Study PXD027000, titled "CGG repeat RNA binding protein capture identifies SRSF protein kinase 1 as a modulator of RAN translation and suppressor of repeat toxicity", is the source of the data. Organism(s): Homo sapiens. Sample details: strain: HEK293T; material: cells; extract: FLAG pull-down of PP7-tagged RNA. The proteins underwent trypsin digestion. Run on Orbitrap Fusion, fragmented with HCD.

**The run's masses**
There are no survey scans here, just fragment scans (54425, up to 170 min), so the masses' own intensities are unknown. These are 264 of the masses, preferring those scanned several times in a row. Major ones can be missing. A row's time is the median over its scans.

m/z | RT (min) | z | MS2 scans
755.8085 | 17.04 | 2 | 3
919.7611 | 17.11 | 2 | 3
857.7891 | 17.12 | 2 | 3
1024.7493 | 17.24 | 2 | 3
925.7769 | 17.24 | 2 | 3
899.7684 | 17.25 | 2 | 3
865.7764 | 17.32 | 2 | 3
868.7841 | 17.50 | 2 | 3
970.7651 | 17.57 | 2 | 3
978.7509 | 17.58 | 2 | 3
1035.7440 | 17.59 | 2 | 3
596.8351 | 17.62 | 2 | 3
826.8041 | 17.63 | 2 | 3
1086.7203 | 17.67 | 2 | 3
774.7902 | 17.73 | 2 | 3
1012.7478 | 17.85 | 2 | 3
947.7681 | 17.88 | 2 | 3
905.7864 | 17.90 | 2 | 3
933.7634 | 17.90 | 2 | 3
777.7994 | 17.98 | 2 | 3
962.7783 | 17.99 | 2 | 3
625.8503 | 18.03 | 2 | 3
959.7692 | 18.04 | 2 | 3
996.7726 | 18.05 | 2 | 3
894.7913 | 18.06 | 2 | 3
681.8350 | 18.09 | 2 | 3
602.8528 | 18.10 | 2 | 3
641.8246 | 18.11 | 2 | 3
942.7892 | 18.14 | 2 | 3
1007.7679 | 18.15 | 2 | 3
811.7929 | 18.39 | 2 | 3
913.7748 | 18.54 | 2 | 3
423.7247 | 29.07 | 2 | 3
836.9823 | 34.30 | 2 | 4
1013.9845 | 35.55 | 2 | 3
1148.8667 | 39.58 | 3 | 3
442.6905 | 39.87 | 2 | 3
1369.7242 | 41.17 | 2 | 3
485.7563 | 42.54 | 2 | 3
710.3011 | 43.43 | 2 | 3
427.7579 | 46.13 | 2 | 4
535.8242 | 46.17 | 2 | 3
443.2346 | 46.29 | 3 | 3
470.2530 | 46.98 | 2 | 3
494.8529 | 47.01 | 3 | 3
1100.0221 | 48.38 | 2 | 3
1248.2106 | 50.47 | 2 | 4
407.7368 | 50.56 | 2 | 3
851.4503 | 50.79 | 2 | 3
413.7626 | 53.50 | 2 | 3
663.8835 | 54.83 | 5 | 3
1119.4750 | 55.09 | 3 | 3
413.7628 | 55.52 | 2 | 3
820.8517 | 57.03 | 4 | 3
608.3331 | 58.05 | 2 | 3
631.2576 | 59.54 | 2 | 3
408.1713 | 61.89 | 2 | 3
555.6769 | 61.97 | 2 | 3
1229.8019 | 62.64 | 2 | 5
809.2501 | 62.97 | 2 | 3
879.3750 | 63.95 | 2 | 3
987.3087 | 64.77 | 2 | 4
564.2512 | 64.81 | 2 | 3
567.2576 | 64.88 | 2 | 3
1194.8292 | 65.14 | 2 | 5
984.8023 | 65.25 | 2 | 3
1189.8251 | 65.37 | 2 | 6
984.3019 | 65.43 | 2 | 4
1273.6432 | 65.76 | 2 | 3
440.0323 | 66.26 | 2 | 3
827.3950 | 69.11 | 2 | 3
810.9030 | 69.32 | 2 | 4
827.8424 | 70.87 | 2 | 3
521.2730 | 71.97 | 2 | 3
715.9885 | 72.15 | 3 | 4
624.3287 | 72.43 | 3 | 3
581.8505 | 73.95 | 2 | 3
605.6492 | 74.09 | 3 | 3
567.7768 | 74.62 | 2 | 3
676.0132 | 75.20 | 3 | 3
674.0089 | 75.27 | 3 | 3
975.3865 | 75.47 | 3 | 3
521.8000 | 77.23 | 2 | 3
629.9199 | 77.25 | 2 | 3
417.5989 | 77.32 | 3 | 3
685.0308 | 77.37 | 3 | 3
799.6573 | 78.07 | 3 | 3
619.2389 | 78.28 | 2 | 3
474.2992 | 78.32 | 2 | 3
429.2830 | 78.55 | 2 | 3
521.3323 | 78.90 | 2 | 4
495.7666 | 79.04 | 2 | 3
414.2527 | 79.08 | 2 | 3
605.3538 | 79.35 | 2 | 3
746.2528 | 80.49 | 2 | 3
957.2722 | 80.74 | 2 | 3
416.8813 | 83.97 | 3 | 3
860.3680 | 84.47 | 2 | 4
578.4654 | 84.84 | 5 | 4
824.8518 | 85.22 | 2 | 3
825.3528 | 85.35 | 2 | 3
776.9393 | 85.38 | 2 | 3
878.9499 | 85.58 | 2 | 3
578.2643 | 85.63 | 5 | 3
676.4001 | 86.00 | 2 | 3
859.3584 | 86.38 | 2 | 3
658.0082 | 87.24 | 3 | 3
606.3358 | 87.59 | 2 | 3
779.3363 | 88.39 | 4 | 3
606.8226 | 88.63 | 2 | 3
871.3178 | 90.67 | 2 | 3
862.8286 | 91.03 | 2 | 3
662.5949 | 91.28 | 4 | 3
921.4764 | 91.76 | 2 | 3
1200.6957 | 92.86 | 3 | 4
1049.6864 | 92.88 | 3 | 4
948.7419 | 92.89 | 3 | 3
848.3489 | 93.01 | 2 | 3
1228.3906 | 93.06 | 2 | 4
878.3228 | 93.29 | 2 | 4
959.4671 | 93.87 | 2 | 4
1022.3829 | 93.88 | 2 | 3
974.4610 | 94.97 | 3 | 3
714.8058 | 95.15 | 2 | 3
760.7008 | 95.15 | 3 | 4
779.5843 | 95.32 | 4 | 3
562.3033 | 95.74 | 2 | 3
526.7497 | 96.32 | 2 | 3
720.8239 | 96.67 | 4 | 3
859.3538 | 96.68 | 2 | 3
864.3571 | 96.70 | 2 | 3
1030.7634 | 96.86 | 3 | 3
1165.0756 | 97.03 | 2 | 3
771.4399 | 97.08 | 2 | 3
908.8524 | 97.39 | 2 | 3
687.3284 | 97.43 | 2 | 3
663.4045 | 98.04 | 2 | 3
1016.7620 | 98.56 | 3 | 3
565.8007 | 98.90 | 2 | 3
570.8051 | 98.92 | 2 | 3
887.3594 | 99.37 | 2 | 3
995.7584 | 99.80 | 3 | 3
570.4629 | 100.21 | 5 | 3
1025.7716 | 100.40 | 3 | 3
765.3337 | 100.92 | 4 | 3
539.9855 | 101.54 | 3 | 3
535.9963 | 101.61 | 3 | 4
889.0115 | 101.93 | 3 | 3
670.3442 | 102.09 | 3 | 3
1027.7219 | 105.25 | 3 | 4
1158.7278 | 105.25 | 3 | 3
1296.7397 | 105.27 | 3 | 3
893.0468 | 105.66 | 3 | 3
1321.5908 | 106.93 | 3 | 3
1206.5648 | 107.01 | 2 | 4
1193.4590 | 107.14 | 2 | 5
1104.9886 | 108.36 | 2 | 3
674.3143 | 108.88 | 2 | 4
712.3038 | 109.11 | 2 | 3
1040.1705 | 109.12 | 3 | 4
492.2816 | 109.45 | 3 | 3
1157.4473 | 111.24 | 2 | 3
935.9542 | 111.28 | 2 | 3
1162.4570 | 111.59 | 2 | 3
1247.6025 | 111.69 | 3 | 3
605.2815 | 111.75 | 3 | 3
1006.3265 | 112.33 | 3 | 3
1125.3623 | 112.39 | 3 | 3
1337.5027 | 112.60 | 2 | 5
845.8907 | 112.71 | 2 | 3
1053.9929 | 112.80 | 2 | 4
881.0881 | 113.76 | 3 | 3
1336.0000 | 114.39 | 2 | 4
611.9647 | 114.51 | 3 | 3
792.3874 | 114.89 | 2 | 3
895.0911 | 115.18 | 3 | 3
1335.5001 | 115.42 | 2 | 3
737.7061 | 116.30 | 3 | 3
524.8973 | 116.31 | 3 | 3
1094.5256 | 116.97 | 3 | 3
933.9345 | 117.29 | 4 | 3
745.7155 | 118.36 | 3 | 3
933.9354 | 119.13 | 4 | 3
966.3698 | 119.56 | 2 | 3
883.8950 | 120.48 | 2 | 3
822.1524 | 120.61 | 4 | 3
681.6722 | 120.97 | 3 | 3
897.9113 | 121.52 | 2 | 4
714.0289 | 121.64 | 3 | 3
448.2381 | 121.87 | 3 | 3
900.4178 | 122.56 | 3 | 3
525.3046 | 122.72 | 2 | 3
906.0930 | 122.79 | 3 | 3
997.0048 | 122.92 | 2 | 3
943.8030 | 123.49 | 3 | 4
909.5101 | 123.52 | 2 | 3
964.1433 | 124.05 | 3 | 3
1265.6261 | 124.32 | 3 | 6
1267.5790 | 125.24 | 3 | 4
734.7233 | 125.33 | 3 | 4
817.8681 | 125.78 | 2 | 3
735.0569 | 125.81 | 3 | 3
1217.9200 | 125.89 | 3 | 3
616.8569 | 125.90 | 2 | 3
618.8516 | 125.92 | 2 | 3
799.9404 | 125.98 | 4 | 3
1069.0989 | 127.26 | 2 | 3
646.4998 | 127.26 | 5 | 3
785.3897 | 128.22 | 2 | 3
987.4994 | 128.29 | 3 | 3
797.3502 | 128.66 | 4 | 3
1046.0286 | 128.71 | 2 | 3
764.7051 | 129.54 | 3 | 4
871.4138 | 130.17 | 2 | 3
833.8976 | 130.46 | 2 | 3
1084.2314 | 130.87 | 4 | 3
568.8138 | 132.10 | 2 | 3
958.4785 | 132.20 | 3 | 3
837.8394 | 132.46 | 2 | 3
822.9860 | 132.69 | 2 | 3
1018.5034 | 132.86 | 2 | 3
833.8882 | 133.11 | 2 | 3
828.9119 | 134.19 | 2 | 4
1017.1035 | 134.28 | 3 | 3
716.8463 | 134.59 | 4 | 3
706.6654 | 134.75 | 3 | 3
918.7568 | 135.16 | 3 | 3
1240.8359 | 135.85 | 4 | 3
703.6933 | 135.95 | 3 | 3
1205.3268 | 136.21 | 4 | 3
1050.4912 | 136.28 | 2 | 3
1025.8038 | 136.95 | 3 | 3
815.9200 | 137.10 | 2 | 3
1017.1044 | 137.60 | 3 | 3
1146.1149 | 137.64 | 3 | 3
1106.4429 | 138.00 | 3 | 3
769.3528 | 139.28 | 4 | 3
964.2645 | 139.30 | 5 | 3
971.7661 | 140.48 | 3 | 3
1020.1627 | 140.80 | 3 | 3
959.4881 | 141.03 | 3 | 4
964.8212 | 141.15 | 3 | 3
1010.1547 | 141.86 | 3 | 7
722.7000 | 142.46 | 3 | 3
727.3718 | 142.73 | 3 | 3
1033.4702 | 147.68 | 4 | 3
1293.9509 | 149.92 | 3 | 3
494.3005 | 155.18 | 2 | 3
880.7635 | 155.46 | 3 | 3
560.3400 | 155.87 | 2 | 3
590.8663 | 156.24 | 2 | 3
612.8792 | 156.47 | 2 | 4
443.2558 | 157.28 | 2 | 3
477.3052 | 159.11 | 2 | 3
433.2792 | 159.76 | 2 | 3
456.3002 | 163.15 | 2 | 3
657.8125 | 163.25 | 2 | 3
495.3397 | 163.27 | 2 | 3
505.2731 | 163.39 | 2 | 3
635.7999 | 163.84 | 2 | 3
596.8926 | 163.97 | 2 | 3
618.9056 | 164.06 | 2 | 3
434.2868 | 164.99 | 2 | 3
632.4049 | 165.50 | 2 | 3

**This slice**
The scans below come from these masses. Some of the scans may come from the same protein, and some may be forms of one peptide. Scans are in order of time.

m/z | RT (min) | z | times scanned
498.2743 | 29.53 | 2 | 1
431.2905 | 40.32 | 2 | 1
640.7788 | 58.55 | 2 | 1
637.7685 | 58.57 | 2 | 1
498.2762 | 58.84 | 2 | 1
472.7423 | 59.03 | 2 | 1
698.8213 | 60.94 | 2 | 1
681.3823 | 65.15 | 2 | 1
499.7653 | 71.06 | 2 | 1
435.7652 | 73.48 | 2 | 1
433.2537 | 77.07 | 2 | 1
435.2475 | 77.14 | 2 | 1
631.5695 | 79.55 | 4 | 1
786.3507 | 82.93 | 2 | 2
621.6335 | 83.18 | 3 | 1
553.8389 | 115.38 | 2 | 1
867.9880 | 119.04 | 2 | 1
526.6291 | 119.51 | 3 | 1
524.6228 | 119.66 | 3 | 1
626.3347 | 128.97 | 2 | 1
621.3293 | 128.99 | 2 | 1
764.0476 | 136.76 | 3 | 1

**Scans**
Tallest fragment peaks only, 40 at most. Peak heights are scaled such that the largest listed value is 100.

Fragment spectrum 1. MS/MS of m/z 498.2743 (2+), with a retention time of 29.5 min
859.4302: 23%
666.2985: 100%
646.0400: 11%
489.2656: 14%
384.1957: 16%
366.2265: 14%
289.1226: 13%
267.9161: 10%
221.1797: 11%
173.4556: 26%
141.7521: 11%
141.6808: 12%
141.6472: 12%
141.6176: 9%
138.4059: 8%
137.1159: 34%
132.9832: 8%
Identified fragments: 666.2985 y5 | 859.4302 y7 | 489.2656 prec-H2O 2+
Suggested sequence: K[+8.0142]GK[+8.0142]PHC[+57.0215]SR[+10.0083] (moderate)
From: Large ribosomal subunit protein eL6 (RPL6, Q02878), if the peptide is right

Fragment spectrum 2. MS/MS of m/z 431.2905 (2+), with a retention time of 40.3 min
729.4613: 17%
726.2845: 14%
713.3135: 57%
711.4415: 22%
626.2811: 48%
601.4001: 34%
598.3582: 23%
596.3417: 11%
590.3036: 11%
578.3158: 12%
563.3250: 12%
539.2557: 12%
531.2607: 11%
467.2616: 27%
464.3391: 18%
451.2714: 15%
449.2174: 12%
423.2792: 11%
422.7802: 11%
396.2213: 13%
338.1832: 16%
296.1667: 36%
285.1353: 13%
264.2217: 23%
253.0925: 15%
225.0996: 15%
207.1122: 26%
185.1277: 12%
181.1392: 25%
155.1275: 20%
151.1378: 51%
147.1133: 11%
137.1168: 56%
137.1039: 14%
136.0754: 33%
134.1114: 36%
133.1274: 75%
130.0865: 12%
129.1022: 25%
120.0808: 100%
Identified fragments: 151.1378 y1 | 264.2217 y2 | 464.3391 y4 | 601.4001 y5 | 729.4613 y6 | 598.3582 b5 | 711.4415 b6 | 133.1274 y1-H2O | 134.1114 y1-NH3 | 467.2616 b4-H2O | 422.7802 prec-NH3 2+ | 338.1832 int(HSL) | 423.2792 prec-NH3 2+ isotope
Suggested sequence: K[+4.0251]QHSLLK[+4.0251] (very high)
From: Small ribosomal subunit protein uS19 (RPS15, P62841)

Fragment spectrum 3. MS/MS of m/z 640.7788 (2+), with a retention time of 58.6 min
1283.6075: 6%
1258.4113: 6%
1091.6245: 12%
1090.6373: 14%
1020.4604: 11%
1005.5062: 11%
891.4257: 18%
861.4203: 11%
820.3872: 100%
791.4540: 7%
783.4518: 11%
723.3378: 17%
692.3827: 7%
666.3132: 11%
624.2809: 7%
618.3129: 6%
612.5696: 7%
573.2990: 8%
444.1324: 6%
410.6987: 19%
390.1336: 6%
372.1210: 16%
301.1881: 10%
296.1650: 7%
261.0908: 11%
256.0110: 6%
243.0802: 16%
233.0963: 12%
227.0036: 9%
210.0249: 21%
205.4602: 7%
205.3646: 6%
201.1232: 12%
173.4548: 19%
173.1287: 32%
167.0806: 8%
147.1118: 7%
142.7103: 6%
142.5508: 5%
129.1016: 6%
Identified fragments: 296.1650 y2 | 666.3132 y6 | 723.3378 y7 | 820.3872 y8 | 410.6987 y8 2+ | 891.4257 y9 | 1020.4604 y10 | 261.0908 b2 | 390.1336 b3 | 243.0802 b2-H2O | 372.1210 b3-H2O | 233.0963 a2
Suggested sequence: EMEAPGGPSEDR[+6.0201] (very high)
From: pre-mRNA 3' end processing protein WDR33 (WDR33, Q9C0J8)

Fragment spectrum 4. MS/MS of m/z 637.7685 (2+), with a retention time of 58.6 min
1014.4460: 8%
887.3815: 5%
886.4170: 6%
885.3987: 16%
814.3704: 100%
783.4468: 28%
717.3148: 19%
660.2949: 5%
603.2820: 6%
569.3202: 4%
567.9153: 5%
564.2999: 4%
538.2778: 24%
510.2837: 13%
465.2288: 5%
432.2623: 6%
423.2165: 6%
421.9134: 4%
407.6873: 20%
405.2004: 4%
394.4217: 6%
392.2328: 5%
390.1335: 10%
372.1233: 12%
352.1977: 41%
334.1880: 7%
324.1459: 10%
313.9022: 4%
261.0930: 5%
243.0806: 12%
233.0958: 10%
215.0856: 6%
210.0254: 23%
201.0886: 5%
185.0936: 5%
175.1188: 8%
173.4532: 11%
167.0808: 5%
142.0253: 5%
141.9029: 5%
Against scan 3, the neutral mass is about 6.02 Da lighter. The peaks in common include that scan's b2 and b3. Moved by the same mass, divided by the ion's charge: that scan's y6 to 660.2949, y7 to 717.3148, y8 to 814.3704, y8 2+ to 407.6873, y9 to 885.3987.
Identified fragments: 175.1188 y1 | 660.2949 y6 | 717.3148 y7 | 814.3704 y8 | 407.6873 y8 2+ | 885.3987 y9 | 1014.4460 y10 | 261.0930 b2 | 390.1335 b3 | 243.0806 b2-H2O | 372.1233 b3-H2O | 233.0958 a2 | 167.0808 int(PS-H2O) | 185.0936 int(PS) | 201.0886 int(EA)
Suggested sequence: EMEAPGGPSEDR (very high)
From: pre-mRNA 3' end processing protein WDR33 (WDR33, Q9C0J8)

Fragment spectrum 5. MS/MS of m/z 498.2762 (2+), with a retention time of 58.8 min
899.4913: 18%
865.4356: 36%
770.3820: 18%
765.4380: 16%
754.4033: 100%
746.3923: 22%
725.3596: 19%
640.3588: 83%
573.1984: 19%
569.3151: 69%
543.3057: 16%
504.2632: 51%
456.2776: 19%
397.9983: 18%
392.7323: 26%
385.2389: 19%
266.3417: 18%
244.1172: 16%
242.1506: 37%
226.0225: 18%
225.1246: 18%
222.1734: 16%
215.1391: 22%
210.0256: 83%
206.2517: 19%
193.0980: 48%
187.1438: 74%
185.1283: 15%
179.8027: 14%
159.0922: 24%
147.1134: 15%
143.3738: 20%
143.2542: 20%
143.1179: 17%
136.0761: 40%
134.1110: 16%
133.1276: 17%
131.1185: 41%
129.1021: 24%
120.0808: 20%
Identified fragments: 222.1734 y2 | 385.2389 y3 | 456.2776 y4 | 543.3057 y5 | 640.3588 y6 | 754.4033 y7 | 242.1506 b2 | 133.1276 y1-H2O | 134.1110 y1-NH3 | 865.4356 y8-NH3 | 225.1246 b2-NH3 | 136.0761 imm. Y
Suggested sequence: IQNPSAYAK[+4.0251] (very high)
From: La-related protein 4B (LARP4B, Q92615)

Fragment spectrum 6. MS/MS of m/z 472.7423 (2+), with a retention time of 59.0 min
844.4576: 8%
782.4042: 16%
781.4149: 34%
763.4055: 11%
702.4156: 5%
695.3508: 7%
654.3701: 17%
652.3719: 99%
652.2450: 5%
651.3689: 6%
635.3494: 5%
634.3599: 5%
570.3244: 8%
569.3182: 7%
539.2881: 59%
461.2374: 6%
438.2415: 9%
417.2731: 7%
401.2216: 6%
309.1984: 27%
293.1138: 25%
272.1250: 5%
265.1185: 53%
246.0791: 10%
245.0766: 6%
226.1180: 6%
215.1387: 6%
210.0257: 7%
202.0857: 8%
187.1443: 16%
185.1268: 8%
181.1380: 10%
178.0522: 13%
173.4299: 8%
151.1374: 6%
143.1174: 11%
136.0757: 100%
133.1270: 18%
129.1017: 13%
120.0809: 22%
Identified fragments: 181.1380 y1 | 309.1984 y2 | 438.2415 y3 | 539.2881 y4 | 652.3719 y5 | 781.4149 y6 | 293.1138 b2 | 634.3599 y5-H2O | 635.3494 y5-NH3 | 763.4055 y6-H2O | 265.1185 a2 | 187.1443 int(IT-CO) | 215.1387 int(IT) | 136.0757 imm. Y
Suggested sequence: YEITEQR[+6.0201] (very high)
From: Large ribosomal subunit protein eL6 (RPL6, Q02878)

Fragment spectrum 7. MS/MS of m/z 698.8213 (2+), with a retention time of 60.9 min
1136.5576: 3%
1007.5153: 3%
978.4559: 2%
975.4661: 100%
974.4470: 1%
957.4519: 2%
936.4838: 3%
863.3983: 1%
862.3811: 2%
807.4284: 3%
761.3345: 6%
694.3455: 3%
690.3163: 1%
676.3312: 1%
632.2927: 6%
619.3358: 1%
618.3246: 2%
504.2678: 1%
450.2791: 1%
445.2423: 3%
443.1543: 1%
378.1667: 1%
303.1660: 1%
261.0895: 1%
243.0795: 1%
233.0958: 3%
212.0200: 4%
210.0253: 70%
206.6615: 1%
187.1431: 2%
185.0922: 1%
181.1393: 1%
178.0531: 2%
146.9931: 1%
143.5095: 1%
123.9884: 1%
Identified fragments: 450.2791 y3 | 694.3455 y5 | 807.4284 y6 | 936.4838 y7 | 1007.5153 y8 | 504.2678 y8 2+ | 1136.5576 y9 | 261.0895 b2 | 676.3312 y5-H2O | 243.0795 b2-H2O | 443.1543 b4-H2O | 233.0958 a2 | 690.3163 prec-NH3 2+
Suggested sequence: EMEAELEDER[+10.0083]K[+8.0142] (high)
From: Myosin-9 (MYH9, P35579)

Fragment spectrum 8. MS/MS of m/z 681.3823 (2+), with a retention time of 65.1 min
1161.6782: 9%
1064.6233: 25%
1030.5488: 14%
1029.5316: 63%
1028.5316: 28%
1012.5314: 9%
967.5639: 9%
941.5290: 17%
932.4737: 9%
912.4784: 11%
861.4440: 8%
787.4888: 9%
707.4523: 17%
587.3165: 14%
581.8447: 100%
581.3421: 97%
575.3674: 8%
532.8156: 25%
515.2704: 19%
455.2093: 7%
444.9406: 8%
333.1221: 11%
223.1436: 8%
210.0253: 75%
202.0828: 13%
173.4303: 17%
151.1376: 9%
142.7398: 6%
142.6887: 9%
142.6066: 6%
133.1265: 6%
Identified fragments: 151.1376 y1 | 575.3674 y5 | 967.5639 y8 | 1064.6233 y9 | 532.8156 y9 2+ | 1161.6782 y10 | 581.3421 y10 2+ | 133.1265 y1-H2O | 587.3165 int(PPMEK[+4.0251]) | 581.8447 y10 2+ isotope
Suggested sequence: EAPPMEK[+4.0251]PEVVK[+4.0251] (high)
From: Small ribosomal subunit protein uS19 (RPS15, P62841)

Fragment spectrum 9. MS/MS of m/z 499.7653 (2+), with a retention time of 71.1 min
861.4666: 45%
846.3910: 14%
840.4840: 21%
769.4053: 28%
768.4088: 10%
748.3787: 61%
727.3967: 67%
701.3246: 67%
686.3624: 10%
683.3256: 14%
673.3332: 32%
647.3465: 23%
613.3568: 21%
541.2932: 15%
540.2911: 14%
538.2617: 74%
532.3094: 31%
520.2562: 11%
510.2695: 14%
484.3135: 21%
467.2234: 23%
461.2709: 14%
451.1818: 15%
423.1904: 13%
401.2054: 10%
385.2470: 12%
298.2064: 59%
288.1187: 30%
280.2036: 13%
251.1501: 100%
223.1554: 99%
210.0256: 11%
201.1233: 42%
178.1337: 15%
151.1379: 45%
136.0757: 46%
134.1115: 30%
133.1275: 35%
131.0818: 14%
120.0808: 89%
Identified fragments: 151.1379 y1 | 298.2064 y2 | 461.2709 y3 | 532.3094 y4 | 748.3787 y6 | 861.4666 y7 | 251.1501 b2 | 467.2234 b4 | 538.2617 b5 | 701.3246 b6 | 133.1275 y1-H2O | 134.1115 y1-NH3 | 520.2562 b5-H2O | 223.1554 a2 | 510.2695 a5 | 673.3332 a6 | 288.1187 int(TDA) | 401.2054 int(LTDA) | 451.1818 int(TDAY) | 120.0808 imm. F | 136.0757 imm. Y
Suggested sequence: HLTDAYFK[+4.0251] (very high)
From: Large ribosomal subunit protein eL6 (RPL6, Q02878)

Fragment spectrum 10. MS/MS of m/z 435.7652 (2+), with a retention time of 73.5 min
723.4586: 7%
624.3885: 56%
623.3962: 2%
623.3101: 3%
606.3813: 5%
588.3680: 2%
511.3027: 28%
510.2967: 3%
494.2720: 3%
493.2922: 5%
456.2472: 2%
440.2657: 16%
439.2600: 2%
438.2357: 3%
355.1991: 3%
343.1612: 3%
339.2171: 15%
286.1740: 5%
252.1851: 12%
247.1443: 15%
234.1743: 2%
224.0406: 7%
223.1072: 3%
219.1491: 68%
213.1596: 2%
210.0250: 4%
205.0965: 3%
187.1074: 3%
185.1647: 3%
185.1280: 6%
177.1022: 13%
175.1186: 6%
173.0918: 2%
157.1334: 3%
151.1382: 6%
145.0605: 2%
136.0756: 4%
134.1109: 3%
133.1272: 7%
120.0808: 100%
Identified fragments: 151.1382 y1 | 252.1851 y2 | 339.2171 y3 | 440.2657 y4 | 511.3027 y5 | 624.3885 y6 | 723.4586 y7 | 247.1443 b2 | 133.1272 y1-H2O | 134.1109 y1-NH3 | 234.1743 y2-H2O | 493.2922 y5-H2O | 494.2720 y5-NH3 | 606.3813 y6-H2O | 219.1491 a2 | 157.1334 int(IA-CO) | 173.0918 int(AT) | 185.1280 int(IA) | 185.1647 int(VI-CO) | 213.1596 int(VI) | 286.1740 int(IAT) | 120.0808 imm. F
Suggested sequence: FVIATSTK[+4.0251] (very high)
From: Large ribosomal subunit protein eL6 (RPL6, Q02878)

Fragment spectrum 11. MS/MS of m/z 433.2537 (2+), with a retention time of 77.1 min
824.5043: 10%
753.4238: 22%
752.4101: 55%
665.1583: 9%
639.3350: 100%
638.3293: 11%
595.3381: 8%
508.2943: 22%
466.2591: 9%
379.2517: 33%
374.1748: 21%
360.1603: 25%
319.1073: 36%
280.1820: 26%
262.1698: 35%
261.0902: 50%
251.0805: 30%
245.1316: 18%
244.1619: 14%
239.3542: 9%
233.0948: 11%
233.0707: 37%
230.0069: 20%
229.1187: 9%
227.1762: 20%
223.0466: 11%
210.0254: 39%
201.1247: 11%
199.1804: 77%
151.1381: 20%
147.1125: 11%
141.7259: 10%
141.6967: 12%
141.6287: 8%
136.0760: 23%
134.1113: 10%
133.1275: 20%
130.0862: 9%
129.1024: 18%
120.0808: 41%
Identified fragments: 151.1381 y1 | 280.1820 y2 | 379.2517 y3 | 508.2943 y4 | 639.3350 y5 | 227.1762 b2 | 133.1275 y1-H2O | 134.1113 y1-NH3 | 262.1698 y2-H2O | 199.1804 a2 | 201.1247 int(EV-CO) | 229.1187 int(EV) | 233.0948 int(ME-CO) | 245.1316 int(LM) | 261.0902 int(ME) | 360.1603 int(MEV) | 374.1748 int(LME)
Suggested sequence: ILMEVEK[+4.0251] (very high)
From: Putative RNA-binding protein Luc7-like 1 (LUC7L, Q9NQ29)

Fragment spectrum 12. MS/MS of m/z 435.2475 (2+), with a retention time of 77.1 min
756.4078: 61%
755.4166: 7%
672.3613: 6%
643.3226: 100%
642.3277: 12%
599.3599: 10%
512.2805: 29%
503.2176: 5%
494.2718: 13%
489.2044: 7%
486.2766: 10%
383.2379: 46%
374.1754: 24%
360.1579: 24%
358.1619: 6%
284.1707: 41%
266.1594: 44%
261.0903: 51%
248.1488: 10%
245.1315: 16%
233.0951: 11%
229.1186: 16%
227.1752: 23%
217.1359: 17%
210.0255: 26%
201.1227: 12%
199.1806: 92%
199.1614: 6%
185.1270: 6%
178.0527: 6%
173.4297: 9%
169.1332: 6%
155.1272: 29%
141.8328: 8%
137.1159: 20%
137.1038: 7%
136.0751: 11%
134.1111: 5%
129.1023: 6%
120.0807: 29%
Against scan 11, this peptide measures about 3.99 Da heavier. The peaks in common include that scan's b2. Moved by the same mass: scan 11's y1 to 155.1272, y2 to 284.1707, y3 to 383.2379, y4 to 512.2805, y5 to 643.3226.
Identified fragments: 155.1272 y1 | 284.1707 y2 | 383.2379 y3 | 512.2805 y4 | 643.3226 y5 | 756.4078 y6 | 227.1752 b2 | 137.1159 y1-H2O | 266.1594 y2-H2O | 494.2718 y4-H2O | 199.1806 a2 | 201.1227 int(EV-CO) | 217.1359 int(LM-CO) | 229.1186 int(EV) | 233.0951 int(ME-CO) | 245.1315 int(LM) | 261.0903 int(ME) | 358.1619 int(EVE) | 360.1579 int(MEV) | 374.1754 int(LME) | 489.2044 int(MEVE)
Suggested sequence: ILMEVEK[+8.0142] (very high)
From: Putative RNA-binding protein Luc7-like 1 (LUC7L, Q9NQ29)

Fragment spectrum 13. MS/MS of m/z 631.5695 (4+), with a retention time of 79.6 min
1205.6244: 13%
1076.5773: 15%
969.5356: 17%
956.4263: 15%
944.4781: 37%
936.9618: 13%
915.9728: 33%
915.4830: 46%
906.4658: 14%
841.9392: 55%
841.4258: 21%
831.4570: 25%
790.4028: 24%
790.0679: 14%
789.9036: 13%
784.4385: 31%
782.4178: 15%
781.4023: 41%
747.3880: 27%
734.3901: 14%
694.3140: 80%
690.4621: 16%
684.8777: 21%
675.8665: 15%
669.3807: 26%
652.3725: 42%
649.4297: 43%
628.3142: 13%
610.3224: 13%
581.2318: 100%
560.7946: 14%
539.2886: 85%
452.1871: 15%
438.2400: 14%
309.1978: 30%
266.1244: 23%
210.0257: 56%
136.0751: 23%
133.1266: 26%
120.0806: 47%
Against scan 6, this peptide measures about 1578.78 Da heavier. Shared peaks include that scan's y2, y3, y4, y5 and y6.
Identified fragments: 309.1978 y2 | 438.2400 y3 | 539.2886 y4 | 652.3725 y5 | 781.4023 y6 | 944.4781 y7 | 1076.5773 y8 | 1205.6244 y9 | 669.3807 y10 2+ | 784.4385 y12 2+ | 841.9392 y13 2+ | 915.4830 y14 2+ | 266.1244 b2 | 452.1871 b4 | 581.2318 b5 | 694.3140 b6 | 956.4263 b8 | 790.4028 b13 2+ | 906.4658 y14-H2O 2+ | 120.0806 imm. F | 136.0751 imm. Y
Suggested sequence: HQEGEIFDTEK[+4.0251]EK[+4.0251]YEITEQR[+6.0201] (very high)
From: Large ribosomal subunit protein eL6 (RPL6, Q02878)

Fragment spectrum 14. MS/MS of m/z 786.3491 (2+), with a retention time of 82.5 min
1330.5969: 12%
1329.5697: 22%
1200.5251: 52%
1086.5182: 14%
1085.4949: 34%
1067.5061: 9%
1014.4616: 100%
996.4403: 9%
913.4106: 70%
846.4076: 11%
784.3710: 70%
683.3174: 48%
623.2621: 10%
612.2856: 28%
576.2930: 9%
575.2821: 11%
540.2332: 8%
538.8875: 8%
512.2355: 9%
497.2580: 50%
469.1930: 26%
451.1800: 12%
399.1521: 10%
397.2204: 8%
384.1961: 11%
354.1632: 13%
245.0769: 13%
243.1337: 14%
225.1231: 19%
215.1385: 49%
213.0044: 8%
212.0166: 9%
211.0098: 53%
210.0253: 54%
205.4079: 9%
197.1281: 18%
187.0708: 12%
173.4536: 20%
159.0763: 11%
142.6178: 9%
Identified fragments: 497.2580 y4 | 612.2856 y5 | 683.3174 y6 | 784.3710 y7 | 913.4106 y8 | 1014.4616 y9 | 1085.4949 y10 | 1200.5251 y11 | 1329.5697 y12 | 243.1337 b2 | 996.4403 y9-H2O | 225.1231 b2-H2O | 354.1632 b3-H2O | 469.1930 b4-H2O | 540.2332 b5-H2O | 215.1385 a2 | 159.0763 int(DA-CO) | 187.0708 int(DA) | 245.0769 int(ED)
Suggested sequence: ELEDATETADAMNR[+6.0201] (very high)
From: Myosin-9 (MYH9, P35579)

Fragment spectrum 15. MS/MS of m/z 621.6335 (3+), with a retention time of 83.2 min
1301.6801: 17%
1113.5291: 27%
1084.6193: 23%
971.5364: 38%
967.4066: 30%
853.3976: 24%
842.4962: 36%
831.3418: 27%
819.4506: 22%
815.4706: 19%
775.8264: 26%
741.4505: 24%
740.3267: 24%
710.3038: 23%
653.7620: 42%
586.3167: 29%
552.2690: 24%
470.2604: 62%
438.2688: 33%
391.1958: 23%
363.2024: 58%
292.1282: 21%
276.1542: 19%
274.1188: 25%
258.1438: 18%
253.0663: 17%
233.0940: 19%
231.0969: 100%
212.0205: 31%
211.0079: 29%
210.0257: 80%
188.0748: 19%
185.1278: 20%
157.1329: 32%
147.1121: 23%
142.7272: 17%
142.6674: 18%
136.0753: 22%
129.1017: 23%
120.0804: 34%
Identified fragments: 157.1329 y2 2+ | 741.4505 y6 | 842.4962 y7 | 971.5364 y8 | 1084.6193 y9 | 1301.6801 y11 | 233.0940 a2
Suggested sequence: MEDSVGC[+57.0215]LETAEEVK[+4.0251]R[+6.0201] (high)
From: Myosin-9 (MYH9, P35579)

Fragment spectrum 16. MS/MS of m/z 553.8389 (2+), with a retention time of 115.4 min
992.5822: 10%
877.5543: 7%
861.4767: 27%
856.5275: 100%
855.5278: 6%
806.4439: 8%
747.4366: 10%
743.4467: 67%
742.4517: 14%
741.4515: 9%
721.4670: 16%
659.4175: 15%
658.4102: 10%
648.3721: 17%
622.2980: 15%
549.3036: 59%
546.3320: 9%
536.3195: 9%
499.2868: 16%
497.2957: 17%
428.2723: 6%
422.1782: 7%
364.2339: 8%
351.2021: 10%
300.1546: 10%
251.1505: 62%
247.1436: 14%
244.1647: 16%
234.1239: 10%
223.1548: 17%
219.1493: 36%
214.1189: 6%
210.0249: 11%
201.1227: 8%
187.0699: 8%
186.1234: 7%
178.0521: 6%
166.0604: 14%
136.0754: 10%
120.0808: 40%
Identified fragments: 743.4467 y6 | 856.5275 y7 | 497.2957 y8 2+ | 251.1505 b2 | 364.2339 b3 | 223.1548 a2 | 120.0808 imm. F
Suggested sequence: LHLGFIQIR[+10.0083] (low)
From: Putative RNA-binding protein Luc7-like 1 (LUC7L, Q9NQ29), if the peptide is right

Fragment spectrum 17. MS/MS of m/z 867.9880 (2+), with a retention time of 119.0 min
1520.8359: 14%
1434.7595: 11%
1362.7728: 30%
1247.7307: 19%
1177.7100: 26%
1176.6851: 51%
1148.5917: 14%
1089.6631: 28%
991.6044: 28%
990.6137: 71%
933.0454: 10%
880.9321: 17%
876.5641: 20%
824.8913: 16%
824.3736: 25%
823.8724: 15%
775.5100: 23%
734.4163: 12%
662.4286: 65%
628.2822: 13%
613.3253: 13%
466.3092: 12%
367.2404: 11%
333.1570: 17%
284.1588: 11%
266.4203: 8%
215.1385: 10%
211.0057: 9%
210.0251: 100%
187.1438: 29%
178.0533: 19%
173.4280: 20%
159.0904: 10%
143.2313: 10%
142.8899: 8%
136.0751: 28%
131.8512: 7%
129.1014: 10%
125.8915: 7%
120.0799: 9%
Identified fragments: 367.2404 y3 | 466.3092 y4 | 662.4286 y6 | 775.5100 y7 | 876.5641 y8 | 990.6137 y9 | 1089.6631 y10 | 1176.6851 y11 | 1247.7307 y12 | 1362.7728 y13 | 1520.8359 y15 | 215.1385 b2 | 284.1588 b3-H2O | 628.2822 b7-H2O | 187.1438 a2
Suggested sequence: TLSADASVNTLPVVVSR[+6.0201] (very high)
From: La-related protein 4B (LARP4B, Q92615)

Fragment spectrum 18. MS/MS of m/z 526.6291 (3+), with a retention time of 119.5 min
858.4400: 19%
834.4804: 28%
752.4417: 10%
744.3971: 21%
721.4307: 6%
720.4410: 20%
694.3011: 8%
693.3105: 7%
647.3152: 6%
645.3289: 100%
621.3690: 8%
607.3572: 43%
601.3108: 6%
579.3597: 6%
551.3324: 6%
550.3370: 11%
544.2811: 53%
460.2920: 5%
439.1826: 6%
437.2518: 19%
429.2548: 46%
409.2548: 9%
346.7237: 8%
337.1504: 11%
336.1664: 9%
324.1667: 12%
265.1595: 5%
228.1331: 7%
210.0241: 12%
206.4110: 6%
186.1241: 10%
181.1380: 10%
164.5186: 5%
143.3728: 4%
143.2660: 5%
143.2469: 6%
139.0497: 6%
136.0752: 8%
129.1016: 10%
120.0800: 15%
Identified fragments: 181.1380 y1 | 429.2548 y3 | 544.2811 y4 | 645.3289 y5 | 744.3971 y6 | 858.4400 y7 | 324.1667 b3 | 437.2518 b4 | 550.3370 b5 | 607.3572 b6 | 720.4410 b7 | 834.4804 b8 | 265.1595 y2-NH3 | 409.2548 a4 | 579.3597 a6 | 228.1331 int(IN) | 120.0800 imm. F
Suggested sequence: VSHLLGINVTDFTR[+6.0201] (very high)
From: Myosin-9 (MYH9, P35579)

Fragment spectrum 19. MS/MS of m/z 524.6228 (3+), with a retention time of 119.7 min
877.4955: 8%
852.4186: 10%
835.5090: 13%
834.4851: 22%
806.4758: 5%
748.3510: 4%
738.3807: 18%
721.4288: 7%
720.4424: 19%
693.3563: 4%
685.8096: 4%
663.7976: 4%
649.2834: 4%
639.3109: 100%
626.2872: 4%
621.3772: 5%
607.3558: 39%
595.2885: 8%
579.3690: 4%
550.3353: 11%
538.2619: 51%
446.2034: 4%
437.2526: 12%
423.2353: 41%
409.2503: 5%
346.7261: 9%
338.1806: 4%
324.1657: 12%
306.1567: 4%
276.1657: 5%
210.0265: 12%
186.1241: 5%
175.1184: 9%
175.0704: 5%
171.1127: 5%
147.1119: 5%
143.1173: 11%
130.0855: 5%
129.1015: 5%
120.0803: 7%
Compared with scan 18, this peptide measures about 6.02 Da lighter. The peaks in common include scan 18's b3, b4, b5, b6, b7 and b8. Moved by the same mass: that scan's y1 to 175.1184, y3 to 423.2353, y4 to 538.2619, y5 to 639.3109, y6 to 738.3807.
Identified fragments: 175.1184 y1 | 276.1657 y2 | 423.2353 y3 | 538.2619 y4 | 639.3109 y5 | 738.3807 y6 | 852.4186 y7 | 324.1657 b3 | 437.2526 b4 | 550.3353 b5 | 607.3558 b6 | 720.4424 b7 | 834.4851 b8 | 306.1567 b3-H2O | 143.1173 int(LG-CO) | 171.1127 int(LG) | 338.1806 int(SHL) | 120.0803 imm. F
Suggested sequence: VSHLLGINVTDFTR (very high)
From: Myosin-9 (MYH9, P35579)

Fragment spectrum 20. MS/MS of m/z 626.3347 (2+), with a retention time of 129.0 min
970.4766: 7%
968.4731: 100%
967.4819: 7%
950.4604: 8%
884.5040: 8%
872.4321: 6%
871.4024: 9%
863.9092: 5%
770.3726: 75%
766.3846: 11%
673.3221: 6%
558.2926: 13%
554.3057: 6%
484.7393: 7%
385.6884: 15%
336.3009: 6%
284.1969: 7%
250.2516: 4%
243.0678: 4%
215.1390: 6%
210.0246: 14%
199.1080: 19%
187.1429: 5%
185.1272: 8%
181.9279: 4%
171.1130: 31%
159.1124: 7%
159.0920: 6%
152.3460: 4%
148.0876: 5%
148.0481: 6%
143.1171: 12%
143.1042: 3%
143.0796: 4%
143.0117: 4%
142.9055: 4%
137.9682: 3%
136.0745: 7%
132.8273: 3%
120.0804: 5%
Identified fragments: 185.1272 y1 | 558.2926 y4 | 673.3221 y5 | 770.3726 y6 | 385.6884 y6 2+ | 968.4731 y8 | 484.7393 y8 2+ | 171.1130 b2 | 284.1969 b3 | 970.4766 b9 | 950.4604 y8-H2O | 143.1171 a2 | 199.1080 int(PT) | 120.0804 imm. F
Suggested sequence: GLLPTPDEFPR[+10.0083] (very high)
From: pre-mRNA 3' end processing protein WDR33 (WDR33, Q9C0J8)

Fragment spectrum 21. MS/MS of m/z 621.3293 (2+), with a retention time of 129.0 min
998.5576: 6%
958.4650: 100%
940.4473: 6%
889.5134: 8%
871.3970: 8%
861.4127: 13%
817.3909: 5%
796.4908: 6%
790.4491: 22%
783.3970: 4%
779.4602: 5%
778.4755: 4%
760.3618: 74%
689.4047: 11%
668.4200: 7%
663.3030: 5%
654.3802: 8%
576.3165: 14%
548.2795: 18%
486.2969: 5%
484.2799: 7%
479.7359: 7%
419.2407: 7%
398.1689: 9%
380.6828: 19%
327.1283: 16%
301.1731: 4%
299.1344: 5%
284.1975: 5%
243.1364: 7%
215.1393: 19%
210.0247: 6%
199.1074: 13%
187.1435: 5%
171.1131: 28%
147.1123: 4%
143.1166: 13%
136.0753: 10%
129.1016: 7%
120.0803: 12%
Relative to scan 20, this peptide measures about 10.01 Da lighter. The peaks in common include scan 20's b2 and b3. Shifted by that mass, divided by the ion's charge: that scan's y4 to 548.2795, y6 to 760.3618, y6 2+ to 380.6828, y8 to 958.4650, y8 2+ to 479.7359.
Identified fragments: 419.2407 y3 | 548.2795 y4 | 760.3618 y6 | 380.6828 y6 2+ | 861.4127 y7 | 958.4650 y8 | 479.7359 y8 2+ | 171.1131 b2 | 284.1975 b3 | 940.4473 y8-H2O | 143.1166 a2 | 199.1074 int(PT) | 120.0803 imm. F
Suggested sequence: GLLPTPDEFPR (very high)
From: pre-mRNA 3' end processing protein WDR33 (WDR33, Q9C0J8)

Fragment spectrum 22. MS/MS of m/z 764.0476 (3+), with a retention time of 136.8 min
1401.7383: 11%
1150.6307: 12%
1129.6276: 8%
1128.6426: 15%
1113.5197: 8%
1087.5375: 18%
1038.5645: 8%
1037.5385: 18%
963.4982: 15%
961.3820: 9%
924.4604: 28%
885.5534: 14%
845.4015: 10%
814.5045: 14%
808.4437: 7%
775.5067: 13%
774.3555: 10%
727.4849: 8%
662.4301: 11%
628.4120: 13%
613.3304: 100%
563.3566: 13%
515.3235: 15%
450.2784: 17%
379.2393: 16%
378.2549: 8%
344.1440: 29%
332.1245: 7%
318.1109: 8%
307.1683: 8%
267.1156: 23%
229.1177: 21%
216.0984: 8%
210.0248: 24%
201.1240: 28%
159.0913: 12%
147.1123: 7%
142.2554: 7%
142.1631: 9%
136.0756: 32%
Identified fragments: 515.3235 y4 | 628.4120 y5 | 727.4849 y6 | 814.5045 y7 | 885.5534 y8 | 1128.6426 y10 | 1401.7383 y12 | 808.4437 y14 2+ | 229.1177 b2 | 344.1440 b3 | 1087.5375 y19-NH3 2+ | 201.1240 a2 | 318.1109 int(DMA)
Suggested sequence: VEDMAELTC[+57.0215]LNEASVLHNLK[+4.0251] (very high)
From: Myosin-9 (MYH9, P35579) (or a close relative)

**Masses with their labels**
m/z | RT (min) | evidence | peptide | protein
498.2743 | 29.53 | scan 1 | K[+8.0142]GK[+8.0142]PHC[+57.0215]SR[+10.0083] (uncertain) | RPL6, if the peptide is right
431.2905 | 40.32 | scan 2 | K[+4.0251]QHSLLK[+4.0251] | RPS15
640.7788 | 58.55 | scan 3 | EMEAPGGPSEDR[+6.0201] | WDR33
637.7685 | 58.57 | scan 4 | EMEAPGGPSEDR | WDR33
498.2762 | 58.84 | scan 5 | IQNPSAYAK[+4.0251] | LARP4B
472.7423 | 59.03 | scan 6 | YEITEQR[+6.0201] | RPL6
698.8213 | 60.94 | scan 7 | EMEAELEDER[+10.0083]K[+8.0142] | MYH9
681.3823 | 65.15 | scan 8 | EAPPMEK[+4.0251]PEVVK[+4.0251] | RPS15
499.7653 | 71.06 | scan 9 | HLTDAYFK[+4.0251] | RPL6
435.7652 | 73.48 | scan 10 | FVIATSTK[+4.0251] | RPL6
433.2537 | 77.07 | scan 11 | ILMEVEK[+4.0251] | LUC7L
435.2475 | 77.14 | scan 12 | ILMEVEK[+8.0142] | LUC7L
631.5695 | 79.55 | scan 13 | HQEGEIFDTEK[+4.0251]EK[+4.0251]YEITEQR[+6.0201] | RPL6
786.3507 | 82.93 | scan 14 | ELEDATETADAMNR[+6.0201] | MYH9
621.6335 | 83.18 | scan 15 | MEDSVGC[+57.0215]LETAEEVK[+4.0251]R[+6.0201] | MYH9
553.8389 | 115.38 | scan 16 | LHLGFIQIR[+10.0083] (uncertain) | LUC7L, if the peptide is right
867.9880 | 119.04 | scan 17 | TLSADASVNTLPVVVSR[+6.0201] | LARP4B
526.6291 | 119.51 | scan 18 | VSHLLGINVTDFTR[+6.0201] | MYH9
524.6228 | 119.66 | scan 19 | VSHLLGINVTDFTR | MYH9
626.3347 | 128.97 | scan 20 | GLLPTPDEFPR[+10.0083] | WDR33
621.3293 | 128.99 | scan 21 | GLLPTPDEFPR | WDR33
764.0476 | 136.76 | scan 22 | VEDMAELTC[+57.0215]LNEASVLHNLK[+4.0251] | MYH9 (or a close relative)

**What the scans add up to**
- Scans 2 and 8: 2 peptides of Small ribosomal subunit protein uS19 (RPS15, P62841). These scans cover residues 52-58 and 66-77 of its 145 residues.
- Scans 3, 4, 20 and 21: 2 peptides of pre-mRNA 3' end processing protein WDR33 (WDR33, Q9C0J8). These scans cover residues 1162-1172 and 1246-1257 of its 1336 residues.
- Scans 5 and 17: 2 peptides of La-related protein 4B (LARP4B, Q92615). These scans cover residues 464-472 and 566-582 of its 738 residues.
- Scans 6, 9, 10 and 13: 4 peptides of Large ribosomal subunit protein eL6 (RPL6, Q02878). These scans cover residues 193-200, 211-218 and 227-246 of its 288 residues. Scan 1 may belong here too.
- Scans 7, 14, 15, 18, 19 and 22: 5 peptides of Myosin-9 (MYH9, P35579). These scans cover residues 83-102, 374-387, 1373-1388, 1593-1603 and 1899-1912 of its 1960 residues. 1 of the peptides could also come from a close relative.